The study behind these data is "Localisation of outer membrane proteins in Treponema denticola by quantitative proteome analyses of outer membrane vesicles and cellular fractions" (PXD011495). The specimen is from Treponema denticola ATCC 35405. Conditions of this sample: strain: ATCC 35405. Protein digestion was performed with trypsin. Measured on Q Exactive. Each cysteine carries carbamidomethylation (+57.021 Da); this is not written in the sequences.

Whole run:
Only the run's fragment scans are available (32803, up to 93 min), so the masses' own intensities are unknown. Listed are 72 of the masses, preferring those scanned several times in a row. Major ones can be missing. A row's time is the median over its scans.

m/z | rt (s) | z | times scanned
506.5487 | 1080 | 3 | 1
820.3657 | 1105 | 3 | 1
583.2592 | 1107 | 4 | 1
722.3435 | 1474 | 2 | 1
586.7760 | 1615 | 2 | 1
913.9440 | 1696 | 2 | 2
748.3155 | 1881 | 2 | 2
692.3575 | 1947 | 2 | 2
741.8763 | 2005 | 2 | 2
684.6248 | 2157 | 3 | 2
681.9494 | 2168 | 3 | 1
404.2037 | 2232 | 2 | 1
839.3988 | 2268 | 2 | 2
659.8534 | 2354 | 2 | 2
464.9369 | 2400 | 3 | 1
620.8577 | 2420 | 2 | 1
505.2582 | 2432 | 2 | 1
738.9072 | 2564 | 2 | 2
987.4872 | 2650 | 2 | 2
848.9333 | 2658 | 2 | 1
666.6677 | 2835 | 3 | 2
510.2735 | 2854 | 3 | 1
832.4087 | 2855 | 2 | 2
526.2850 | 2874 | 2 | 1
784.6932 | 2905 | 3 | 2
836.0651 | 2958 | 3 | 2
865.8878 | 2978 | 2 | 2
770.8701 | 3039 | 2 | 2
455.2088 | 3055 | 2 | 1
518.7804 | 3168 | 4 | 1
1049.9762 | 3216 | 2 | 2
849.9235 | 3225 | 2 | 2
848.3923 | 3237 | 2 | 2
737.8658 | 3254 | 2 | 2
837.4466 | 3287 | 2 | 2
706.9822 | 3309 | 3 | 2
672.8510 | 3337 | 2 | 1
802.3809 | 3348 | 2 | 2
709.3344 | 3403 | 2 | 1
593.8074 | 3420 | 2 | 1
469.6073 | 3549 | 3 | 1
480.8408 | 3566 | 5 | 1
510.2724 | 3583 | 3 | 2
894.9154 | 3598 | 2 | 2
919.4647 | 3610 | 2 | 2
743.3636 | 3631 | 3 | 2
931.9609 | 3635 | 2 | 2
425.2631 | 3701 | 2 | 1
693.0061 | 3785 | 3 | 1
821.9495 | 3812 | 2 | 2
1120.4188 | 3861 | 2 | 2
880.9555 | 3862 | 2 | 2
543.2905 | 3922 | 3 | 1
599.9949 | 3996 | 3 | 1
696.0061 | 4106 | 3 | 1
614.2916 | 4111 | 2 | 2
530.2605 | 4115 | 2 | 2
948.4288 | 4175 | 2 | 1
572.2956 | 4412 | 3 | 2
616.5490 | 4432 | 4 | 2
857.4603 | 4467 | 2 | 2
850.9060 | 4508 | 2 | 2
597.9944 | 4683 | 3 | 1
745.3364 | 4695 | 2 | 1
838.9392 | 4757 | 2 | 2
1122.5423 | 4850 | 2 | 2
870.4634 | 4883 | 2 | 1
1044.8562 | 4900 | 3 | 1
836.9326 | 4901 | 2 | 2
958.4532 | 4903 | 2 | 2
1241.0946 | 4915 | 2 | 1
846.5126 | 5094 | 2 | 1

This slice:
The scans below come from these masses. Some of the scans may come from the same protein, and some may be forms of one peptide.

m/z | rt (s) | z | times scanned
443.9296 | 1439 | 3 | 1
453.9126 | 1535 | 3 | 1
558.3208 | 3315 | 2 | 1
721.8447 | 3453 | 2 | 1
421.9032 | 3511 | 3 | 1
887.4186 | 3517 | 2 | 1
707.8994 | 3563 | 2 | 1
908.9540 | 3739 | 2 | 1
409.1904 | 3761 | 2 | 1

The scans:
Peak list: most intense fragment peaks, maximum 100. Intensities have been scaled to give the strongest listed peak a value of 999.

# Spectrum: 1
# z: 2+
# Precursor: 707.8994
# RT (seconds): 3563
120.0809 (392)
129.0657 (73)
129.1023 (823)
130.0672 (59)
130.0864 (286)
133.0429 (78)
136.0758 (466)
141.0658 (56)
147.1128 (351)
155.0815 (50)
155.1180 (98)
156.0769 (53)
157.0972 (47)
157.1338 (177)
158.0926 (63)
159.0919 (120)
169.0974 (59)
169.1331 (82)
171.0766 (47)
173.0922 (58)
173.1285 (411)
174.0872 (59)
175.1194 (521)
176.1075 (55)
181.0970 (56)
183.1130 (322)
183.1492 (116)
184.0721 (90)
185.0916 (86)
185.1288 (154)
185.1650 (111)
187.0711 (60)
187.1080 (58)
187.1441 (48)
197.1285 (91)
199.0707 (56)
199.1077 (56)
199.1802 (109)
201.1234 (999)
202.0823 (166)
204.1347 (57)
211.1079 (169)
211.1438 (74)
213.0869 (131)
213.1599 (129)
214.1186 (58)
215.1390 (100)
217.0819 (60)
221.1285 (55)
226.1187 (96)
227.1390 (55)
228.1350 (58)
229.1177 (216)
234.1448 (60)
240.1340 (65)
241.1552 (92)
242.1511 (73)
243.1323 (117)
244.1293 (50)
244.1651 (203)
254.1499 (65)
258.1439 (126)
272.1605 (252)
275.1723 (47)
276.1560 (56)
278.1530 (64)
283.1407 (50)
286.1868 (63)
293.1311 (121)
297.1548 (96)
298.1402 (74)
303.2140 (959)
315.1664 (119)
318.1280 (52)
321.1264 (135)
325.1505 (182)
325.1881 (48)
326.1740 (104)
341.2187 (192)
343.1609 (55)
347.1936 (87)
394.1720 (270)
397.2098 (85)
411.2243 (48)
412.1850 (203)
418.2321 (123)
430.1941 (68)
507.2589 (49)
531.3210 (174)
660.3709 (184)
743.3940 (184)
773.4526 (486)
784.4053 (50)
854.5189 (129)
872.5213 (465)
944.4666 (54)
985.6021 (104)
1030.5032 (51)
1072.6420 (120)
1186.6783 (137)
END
Likeliest peptide: EVNSLVLELDKR, 99%
Ions assigned:
* 175.1194 = y1 +R
* 303.2140 = y2 +K
* 531.3210 = y4 +LD
* 660.3709 = y5 +E
* 773.4526 = y6 +L
* 872.5213 = y7 +V
* 985.6021 = y8 +L
* 1072.6420 = y9 +S
* 1186.6783 = y10 +N
* 229.1177 = b2 +EV
* 343.1609 = b3 +N
* 430.1941 = b4 +S
* 158.0926 = y1-NH3
* 286.1868 = y2-NH3
* 854.5189 = y7-H2O
* 211.1079 = b2-H2O
* 325.1505 = b3-H2O
* 412.1850 = b4-H2O
* 201.1234 = a2
* 315.1664 = a3

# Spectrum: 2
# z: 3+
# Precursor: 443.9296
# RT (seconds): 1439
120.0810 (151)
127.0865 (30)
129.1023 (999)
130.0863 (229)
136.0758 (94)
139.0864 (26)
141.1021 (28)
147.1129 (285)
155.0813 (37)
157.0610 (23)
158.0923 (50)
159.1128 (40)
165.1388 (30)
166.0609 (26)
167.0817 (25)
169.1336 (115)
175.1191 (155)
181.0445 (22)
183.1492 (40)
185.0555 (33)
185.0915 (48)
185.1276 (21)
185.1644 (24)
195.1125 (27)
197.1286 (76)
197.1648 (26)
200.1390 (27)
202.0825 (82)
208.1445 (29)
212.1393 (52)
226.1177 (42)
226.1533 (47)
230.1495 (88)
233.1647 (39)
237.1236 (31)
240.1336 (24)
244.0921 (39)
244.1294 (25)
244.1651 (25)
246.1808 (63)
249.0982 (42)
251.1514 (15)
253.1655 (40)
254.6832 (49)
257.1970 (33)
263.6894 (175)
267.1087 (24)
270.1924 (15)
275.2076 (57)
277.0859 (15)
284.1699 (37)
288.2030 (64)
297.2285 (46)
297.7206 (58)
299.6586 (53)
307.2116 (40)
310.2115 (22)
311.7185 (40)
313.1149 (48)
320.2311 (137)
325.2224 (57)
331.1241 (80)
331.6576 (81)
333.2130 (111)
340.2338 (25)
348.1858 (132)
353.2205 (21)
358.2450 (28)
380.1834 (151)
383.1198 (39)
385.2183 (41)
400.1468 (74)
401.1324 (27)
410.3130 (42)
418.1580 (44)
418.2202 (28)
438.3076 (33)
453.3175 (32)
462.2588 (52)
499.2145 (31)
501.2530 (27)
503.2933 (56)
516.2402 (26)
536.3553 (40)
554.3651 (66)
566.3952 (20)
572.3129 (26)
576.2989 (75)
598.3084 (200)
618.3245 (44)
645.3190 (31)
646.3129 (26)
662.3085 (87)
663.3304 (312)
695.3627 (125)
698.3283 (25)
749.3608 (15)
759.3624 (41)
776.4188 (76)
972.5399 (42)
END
Likeliest peptide: TKKPVISNESVK, 99%
Ions assigned:
* 147.1129 = y1 +K
* 246.1808 = y2 +V
* 333.2130 = y3 +S
* 462.2588 = y4 +E
* 576.2989 = y5 +N
* 663.3304 = y6 +S
* 776.4188 = y7 +I
* 972.5399 = y9 +PV
* 230.1495 = b2 +TK
* 358.2450 = b3 +K
* 554.3651 = b5 +PV
* 129.1023 = y1-H2O
* 130.0863 = y1-NH3
* 645.3190 = y6-H2O
* 646.3129 = y6-NH3
* 212.1393 = b2-H2O
* 340.2338 = b3-H2O
* 536.3553 = b5-H2O
* 325.2224 = b6-H2O^2+
* 310.2115 = int PVI
* 313.1149 = int SNE-H2O
* 331.1241 = int SNE
* 418.1580 = int SNES
* 438.3076 = int KPVI
* 453.3175 = int KKPV

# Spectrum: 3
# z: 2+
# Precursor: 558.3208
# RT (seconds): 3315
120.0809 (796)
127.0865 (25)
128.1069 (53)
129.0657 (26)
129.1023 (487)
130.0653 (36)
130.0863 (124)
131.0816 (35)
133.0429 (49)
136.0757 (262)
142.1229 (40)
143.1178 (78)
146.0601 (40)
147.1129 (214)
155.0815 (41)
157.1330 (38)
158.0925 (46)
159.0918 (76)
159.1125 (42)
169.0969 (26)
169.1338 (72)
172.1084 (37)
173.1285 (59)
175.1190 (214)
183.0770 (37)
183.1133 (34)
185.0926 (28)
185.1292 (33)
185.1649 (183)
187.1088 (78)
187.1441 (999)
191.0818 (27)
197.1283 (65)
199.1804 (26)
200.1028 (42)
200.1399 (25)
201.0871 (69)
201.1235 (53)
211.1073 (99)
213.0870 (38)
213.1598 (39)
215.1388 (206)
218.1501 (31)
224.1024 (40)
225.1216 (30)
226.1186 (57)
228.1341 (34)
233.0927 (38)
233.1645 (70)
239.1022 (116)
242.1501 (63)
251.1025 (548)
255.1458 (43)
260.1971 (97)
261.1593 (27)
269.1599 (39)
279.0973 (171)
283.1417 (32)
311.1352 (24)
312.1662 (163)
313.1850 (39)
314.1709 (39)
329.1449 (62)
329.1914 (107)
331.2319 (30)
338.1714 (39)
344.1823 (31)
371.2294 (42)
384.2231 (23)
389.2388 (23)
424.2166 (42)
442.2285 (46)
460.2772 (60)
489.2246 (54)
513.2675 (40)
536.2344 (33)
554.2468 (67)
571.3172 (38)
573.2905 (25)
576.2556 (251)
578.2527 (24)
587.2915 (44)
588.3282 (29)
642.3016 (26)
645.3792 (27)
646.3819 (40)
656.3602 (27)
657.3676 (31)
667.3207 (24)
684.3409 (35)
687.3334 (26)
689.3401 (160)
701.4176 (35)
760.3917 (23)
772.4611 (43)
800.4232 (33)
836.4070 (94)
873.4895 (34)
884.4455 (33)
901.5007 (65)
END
Likeliest peptide: TLEAIQAEIK, 99%
Ions assigned:
* 147.1129 = y1 +K
* 260.1971 = y2 +I
* 389.2388 = y3 +E
* 460.2772 = y4 +A
* 701.4176 = y6 +IQ
* 772.4611 = y7 +A
* 901.5007 = y8 +E
* 215.1388 = b2 +TL
* 344.1823 = b3 +E
* 656.3602 = b6 +AIQ
* 129.1023 = y1-H2O
* 130.0863 = y1-NH3
* 371.2294 = y3-H2O
* 197.1283 = b2-H2O
* 187.1441 = a2
* 311.1352 = int QAE-H2O
* 313.1850 = int AIQ
* 314.1709 = int LEA
* 329.1449 = int QAE
* 384.2231 = int AIQA
* 442.2285 = int EAIQ
Apparently also in the isolation window: DYFLSCPGR (2+), giving y1 175.1190, b2 279.0973, y3 329.1914, y4 489.2246, y5 576.2556, y6 689.3401, y7 836.4070

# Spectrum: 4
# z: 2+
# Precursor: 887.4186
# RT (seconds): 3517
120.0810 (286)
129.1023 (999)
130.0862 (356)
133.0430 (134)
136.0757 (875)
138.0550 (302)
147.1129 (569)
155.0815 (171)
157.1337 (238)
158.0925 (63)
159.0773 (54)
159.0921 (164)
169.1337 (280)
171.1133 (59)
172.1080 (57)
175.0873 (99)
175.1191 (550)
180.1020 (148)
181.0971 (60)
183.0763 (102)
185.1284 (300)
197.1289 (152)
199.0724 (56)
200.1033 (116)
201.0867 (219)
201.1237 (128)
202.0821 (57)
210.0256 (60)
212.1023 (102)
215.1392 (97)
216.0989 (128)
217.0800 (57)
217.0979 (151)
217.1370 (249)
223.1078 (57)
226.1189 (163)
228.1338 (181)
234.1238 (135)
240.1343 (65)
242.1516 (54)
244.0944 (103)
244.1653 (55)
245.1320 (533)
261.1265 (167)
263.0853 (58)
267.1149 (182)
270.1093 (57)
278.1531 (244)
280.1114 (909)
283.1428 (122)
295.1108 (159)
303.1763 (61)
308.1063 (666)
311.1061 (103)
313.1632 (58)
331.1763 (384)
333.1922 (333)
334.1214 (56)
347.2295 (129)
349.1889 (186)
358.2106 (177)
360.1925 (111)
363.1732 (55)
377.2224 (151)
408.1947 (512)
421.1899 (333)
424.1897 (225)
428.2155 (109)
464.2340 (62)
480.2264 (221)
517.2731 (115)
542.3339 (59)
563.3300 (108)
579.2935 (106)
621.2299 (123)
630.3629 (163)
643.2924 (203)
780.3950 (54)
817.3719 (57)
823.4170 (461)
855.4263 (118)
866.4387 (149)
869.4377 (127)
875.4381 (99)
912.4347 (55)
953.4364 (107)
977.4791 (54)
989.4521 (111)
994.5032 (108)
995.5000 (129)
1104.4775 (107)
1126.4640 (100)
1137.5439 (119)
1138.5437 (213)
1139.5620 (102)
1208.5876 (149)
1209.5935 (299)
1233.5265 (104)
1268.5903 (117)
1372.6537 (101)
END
Likeliest peptide: no peptide assigned

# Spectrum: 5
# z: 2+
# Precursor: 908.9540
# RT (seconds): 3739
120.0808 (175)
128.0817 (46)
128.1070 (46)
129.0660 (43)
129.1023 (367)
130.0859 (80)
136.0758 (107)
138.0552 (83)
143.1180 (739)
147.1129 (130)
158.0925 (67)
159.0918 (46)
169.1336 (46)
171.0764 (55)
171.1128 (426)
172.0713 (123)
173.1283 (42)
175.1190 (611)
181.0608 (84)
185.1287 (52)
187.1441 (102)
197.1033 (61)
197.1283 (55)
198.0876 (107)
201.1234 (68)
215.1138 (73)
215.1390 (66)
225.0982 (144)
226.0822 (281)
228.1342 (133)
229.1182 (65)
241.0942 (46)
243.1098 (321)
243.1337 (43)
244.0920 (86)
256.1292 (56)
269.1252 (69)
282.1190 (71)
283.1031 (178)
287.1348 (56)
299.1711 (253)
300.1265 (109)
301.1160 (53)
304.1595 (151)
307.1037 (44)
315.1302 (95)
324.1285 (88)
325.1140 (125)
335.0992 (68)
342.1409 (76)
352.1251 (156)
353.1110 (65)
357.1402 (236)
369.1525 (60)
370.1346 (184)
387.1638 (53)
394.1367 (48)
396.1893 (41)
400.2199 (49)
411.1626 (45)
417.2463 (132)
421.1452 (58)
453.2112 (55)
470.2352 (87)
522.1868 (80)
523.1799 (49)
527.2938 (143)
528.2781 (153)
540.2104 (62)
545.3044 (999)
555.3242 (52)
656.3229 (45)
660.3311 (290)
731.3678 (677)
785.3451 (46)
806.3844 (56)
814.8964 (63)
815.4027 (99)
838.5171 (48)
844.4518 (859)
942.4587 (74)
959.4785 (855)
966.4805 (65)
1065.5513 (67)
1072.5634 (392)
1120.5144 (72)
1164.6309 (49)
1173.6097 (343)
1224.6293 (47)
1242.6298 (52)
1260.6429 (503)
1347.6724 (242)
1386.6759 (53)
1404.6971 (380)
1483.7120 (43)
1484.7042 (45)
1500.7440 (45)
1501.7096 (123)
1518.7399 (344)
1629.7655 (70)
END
Likeliest peptide: AVQNGSSTIDIADQLER, 99%
Ions assigned:
* 175.1190 = y1 +R
* 304.1595 = y2 +E
* 417.2463 = y3 +L
* 545.3044 = y4 +Q
* 660.3311 = y5 +D
* 731.3678 = y6 +A
* 844.4518 = y7 +I
* 959.4785 = y8 +D
* 1072.5634 = y9 +I
* 1173.6097 = y10 +T
* 1260.6429 = y11 +S
* 1347.6724 = y12 +S
* 1404.6971 = y13 +G
* 1518.7399 = y14 +N
* 171.1128 = b2 +AV
* 299.1711 = b3 +Q
* 470.2352 = b5 +NG
* 158.0925 = y1-NH3
* 287.1348 = y2-NH3
* 400.2199 = y3-NH3
* 527.2938 = y4-H2O
* 528.2781 = y4-NH3
* 942.4587 = y8-NH3
* 1242.6298 = y11-H2O
* 1386.6759 = y13-H2O
* 1501.7096 = y14-NH3
* 1629.7655 = y15-NH3
* 814.8964 = y15-H2O^2+
* 396.1893 = b4-NH3
* 453.2112 = b5-NH3
* 143.1180 = a2
* 172.0713 = int NG
* 185.1287 = int IA
* 187.1441 = int TI-CO
* 197.1283 = int TI-H2O
* 201.1234 = int ID-CO
* 215.1138 = int QN-CO
* 215.1390 = int TI
* 228.1342 = int VQ
* 229.1182 = int ID
* 243.1098 = int QN
* 243.1337 = int LE
* 244.0920 = int DQ
* 315.1302 = int ADQ
* 387.1638 = int QNGS
* 815.4027 = y15-H2O^2+ iso1

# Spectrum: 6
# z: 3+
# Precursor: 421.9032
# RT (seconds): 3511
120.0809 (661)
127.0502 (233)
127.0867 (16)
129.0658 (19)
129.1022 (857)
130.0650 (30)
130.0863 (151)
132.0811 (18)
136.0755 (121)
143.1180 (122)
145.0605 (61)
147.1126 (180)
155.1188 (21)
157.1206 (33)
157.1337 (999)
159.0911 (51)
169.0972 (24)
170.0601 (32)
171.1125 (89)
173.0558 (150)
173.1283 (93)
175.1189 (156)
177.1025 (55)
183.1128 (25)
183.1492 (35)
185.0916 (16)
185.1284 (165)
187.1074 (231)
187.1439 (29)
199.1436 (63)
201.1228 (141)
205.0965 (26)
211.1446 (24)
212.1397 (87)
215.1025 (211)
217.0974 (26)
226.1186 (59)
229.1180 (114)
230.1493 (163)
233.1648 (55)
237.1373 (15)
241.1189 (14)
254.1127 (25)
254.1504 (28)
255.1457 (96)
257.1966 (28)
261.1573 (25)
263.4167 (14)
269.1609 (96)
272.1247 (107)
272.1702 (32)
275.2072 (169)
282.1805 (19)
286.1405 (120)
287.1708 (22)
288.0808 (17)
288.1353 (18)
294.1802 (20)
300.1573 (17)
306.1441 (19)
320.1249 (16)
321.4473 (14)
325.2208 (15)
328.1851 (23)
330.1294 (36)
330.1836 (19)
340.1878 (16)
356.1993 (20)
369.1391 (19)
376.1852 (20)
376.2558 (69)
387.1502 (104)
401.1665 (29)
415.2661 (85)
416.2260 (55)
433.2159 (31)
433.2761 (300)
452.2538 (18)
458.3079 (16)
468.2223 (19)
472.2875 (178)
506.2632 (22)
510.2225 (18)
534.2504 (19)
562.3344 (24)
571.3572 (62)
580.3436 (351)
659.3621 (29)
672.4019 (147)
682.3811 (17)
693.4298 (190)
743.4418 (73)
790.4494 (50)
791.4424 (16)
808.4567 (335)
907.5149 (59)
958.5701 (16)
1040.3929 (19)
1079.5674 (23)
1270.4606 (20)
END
Likeliest peptide: ALGDVDLFGTKK, 99%
Ions assigned:
* 147.1126 = y1 +K
* 275.2072 = y2 +K
* 376.2558 = y3 +T
* 433.2761 = y4 +G
* 580.3436 = y5 +F
* 693.4298 = y6 +L
* 808.4567 = y7 +D
* 907.5149 = y8 +V
* 1079.5674 = y10 +GD
* 185.1284 = b2 +AL
* 129.1022 = y1-H2O
* 130.0863 = y1-NH3
* 257.1966 = y2-H2O
* 415.2661 = y4-H2O
* 562.3344 = y5-H2O
* 790.4494 = y7-H2O
* 157.1337 = a2
* 416.2260 = precursor-NH3^3+
* 143.1180 = int LG-CO
* 145.0605 = int GD-CO
* 171.1125 = int LG
* 173.0558 = int GD
* 177.1025 = int FG-CO
* 187.1074 = int DV-CO
* 201.1228 = int DL-CO
* 205.0965 = int FG
* 212.1397 = int TK-H2O
* 215.1025 = int DV
* 229.1180 = int DL
* 230.1493 = int TK
* 233.1648 = int LF-CO
* 261.1573 = int LF
* 269.1609 = int GTK-H2O
* 272.1247 = int GDV
* 286.1405 = int LGD
* 287.1708 = int GTK
* 288.1353 = int FGT-H2O
* 306.1441 = int FGT
* 328.1851 = int VDL
* 330.1294 = int DVD
* 376.1852 = int DLF
* 387.1502 = int GDVD
* 120.0809 = F immonium

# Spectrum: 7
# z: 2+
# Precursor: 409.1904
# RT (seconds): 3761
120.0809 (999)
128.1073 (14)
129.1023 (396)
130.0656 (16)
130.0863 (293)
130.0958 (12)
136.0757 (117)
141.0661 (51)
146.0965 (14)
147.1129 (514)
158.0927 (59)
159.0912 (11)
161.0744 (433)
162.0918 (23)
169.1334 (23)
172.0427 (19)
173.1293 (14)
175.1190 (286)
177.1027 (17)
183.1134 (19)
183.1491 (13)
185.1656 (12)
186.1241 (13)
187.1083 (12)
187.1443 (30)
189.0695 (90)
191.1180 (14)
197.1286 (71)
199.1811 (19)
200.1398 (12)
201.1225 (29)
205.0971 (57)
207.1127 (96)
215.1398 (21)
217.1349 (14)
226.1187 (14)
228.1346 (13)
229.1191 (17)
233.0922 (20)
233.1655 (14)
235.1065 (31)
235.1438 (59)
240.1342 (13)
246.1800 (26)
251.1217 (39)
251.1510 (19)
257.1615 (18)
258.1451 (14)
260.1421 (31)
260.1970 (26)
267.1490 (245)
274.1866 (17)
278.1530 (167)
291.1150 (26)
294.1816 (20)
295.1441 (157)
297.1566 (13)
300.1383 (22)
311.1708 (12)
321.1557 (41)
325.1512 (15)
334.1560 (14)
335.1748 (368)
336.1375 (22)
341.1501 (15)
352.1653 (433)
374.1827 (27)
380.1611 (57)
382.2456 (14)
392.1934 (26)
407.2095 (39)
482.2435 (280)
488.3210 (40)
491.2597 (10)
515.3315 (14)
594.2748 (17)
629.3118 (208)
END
Likeliest peptide: GMFFGMK, 70%
Ions assigned:
* 147.1129 = y1 +K
* 278.1530 = y2 +M
* 335.1748 = y3 +G
* 482.2435 = y4 +F
* 629.3118 = y5 +F
* 189.0695 = b2 +GM
* 336.1375 = b3 +F
* 129.1023 = y1-H2O
* 130.0863 = y1-NH3
* 260.1421 = y2-H2O
* 161.0744 = a2
* 177.1027 = int FG-CO
* 205.0971 = int FG
* 267.1490 = int FF-CO
* 295.1441 = int FF
* 352.1653 = int FFG
* 120.0809 = F immonium

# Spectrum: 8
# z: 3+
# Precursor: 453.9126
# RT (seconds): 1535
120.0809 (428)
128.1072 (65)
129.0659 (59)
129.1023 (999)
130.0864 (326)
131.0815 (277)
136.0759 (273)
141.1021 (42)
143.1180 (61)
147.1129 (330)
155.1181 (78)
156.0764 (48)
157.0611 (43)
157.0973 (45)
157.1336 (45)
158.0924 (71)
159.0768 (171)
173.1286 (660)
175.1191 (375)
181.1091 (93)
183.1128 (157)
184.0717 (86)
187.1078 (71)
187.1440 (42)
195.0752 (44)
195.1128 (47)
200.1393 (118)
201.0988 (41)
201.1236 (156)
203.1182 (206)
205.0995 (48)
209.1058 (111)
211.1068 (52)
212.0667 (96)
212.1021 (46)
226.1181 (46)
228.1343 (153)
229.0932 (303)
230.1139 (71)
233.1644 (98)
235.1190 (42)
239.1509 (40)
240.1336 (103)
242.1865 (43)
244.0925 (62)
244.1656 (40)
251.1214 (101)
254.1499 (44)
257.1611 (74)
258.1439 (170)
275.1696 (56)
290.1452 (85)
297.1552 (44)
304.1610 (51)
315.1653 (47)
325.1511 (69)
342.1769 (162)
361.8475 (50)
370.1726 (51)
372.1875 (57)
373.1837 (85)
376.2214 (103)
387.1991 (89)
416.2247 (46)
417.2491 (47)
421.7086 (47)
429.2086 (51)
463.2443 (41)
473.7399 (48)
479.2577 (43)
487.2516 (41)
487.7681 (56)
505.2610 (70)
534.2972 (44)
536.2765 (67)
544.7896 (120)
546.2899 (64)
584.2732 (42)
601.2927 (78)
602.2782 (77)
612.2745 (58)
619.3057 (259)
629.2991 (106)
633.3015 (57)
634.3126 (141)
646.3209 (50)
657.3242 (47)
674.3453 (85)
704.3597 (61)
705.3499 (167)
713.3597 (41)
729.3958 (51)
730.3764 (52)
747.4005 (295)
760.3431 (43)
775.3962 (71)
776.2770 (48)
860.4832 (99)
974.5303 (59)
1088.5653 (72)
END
Likeliest peptide: ASINNIKNETQK, 99%
Ions assigned:
* 147.1129 = y1 +K
* 275.1696 = y2 +Q
* 376.2214 = y3 +T
* 505.2610 = y4 +E
* 619.3057 = y5 +N
* 747.4005 = y6 +K
* 860.4832 = y7 +I
* 974.5303 = y8 +N
* 487.7681 = y8^2+
* 1088.5653 = y9 +N
* 544.7896 = y9^2+
* 159.0768 = b2 +AS
* 129.1023 = y1-H2O
* 130.0864 = y1-NH3
* 257.1611 = y2-H2O
* 258.1439 = y2-NH3
* 487.2516 = y4-H2O
* 601.2927 = y5-H2O
* 602.2782 = y5-NH3
* 729.3958 = y6-H2O
* 730.3764 = y6-NH3
* 479.2577 = y8-NH3^2+
* 536.2765 = y9-NH3^2+
* 254.1499 = b3-H2O
* 131.0815 = a2
* 244.1656 = a3
* 297.1552 = int SIN-H2O
* 315.1653 = int SIN
* 342.1769 = int INN
* 372.1875 = int KNE
* 429.2086 = int SINN

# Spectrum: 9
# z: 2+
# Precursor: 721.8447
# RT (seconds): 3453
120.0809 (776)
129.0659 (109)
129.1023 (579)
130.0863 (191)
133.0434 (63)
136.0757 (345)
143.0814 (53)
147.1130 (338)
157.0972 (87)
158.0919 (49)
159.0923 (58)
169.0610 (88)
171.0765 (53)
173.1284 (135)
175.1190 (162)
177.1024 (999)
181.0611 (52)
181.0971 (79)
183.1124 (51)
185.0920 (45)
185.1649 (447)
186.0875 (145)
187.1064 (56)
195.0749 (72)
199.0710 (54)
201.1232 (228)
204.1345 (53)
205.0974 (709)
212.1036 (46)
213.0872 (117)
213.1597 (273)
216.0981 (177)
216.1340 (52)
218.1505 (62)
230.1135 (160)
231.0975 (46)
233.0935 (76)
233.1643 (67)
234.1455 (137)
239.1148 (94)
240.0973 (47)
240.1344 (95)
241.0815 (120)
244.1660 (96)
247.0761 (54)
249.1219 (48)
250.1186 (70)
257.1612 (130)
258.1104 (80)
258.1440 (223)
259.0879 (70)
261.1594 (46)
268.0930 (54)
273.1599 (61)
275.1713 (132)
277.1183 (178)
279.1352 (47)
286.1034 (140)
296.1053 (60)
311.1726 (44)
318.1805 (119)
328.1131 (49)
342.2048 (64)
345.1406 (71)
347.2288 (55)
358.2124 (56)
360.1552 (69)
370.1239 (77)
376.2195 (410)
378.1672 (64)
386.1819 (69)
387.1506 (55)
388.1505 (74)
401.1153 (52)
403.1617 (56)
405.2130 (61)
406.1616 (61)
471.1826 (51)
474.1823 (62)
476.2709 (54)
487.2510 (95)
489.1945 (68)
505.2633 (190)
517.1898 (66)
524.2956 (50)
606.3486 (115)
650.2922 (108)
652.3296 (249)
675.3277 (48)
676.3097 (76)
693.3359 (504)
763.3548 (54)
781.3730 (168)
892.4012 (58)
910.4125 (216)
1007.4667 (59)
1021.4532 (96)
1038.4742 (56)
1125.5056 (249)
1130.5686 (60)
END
Likeliest peptide: GFLSQEEFETQK, 99%
Ions assigned:
* 147.1130 = y1 +K
* 275.1713 = y2 +Q
* 376.2195 = y3 +T
* 505.2633 = y4 +E
* 652.3296 = y5 +F
* 781.3730 = y6 +E
* 910.4125 = y7 +E
* 1038.4742 = y8 +Q
* 1125.5056 = y9 +S
* 693.3359 = y11^2+ +FL
* 205.0974 = b2 +GF
* 318.1805 = b3 +L
* 405.2130 = b4 +S
* 129.1023 = y1-H2O
* 130.0863 = y1-NH3
* 257.1612 = y2-H2O
* 258.1440 = y2-NH3
* 358.2124 = y3-H2O
* 487.2510 = y4-H2O
* 763.3548 = y6-H2O
* 892.4012 = y7-H2O
* 1021.4532 = y8-NH3
* 177.1024 = a2
* 173.1284 = int LS-CO
* 183.1124 = int LS-H2O
* 201.1232 = int LS
* 212.1036 = int TQ-H2O
* 213.0872 = int ET-H2O
* 216.0981 = int SQ
* 230.1135 = int TQ
* 231.0975 = int ET
* 233.1643 = int FL-CO
* 240.0973 = int QE-H2O
* 249.1219 = int EF-CO
* 258.1104 = int QE
* 261.1594 = int FL
* 277.1183 = int EF
* 345.1406 = int SQE
* 360.1552 = int FET-H2O
* 378.1672 = int FET
* 387.1506 = int QEE
* 388.1505 = int EEF-H2O
* 406.1616 = int EEF
* 474.1823 = int SQEE
* 120.0809 = F immonium

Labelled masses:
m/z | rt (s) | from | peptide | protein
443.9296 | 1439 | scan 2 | TKKPVISNESVK | Uncharacterized protein (Q73J95)
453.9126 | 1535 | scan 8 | ASINNIKNETQK | Uncharacterized protein (Q73J95)
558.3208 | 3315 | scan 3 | TLEAIQAEIK | YokE-like PH domain-containing protein (Q73PJ3)
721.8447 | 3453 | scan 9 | GFLSQEEFETQK | YokE-like PH domain-containing protein (Q73PJ3)
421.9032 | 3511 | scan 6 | ALGDVDLFGTKK | YokE-like PH domain-containing protein (Q73PJ3)
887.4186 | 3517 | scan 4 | unknown | -
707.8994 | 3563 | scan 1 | EVNSLVLELDKR | Uncharacterized protein (Q73J95)
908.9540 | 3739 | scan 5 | AVQNGSSTIDIADQLER | YokE-like PH domain-containing protein (Q73PJ3)
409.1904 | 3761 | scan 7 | GMFFGMK (uncertain) | YokE-like PH domain-containing protein (Q73PJ3), if the peptide is right

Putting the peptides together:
- Scans 1, 2 and 8: 3 peptides of Uncharacterized protein (TDE_2680, Q73J95). These scans cover residues 32-43, 65-76 and 117-128 of its 207 residues.
- Scans 3, 5, 6 and 9: 4 peptides of YokE-like PH domain-containing protein (TDE_0806, Q73PJ3). These scans cover residues 3-24, 141-157 and 165-176 of its 182 residues. Scan 7 may belong here too.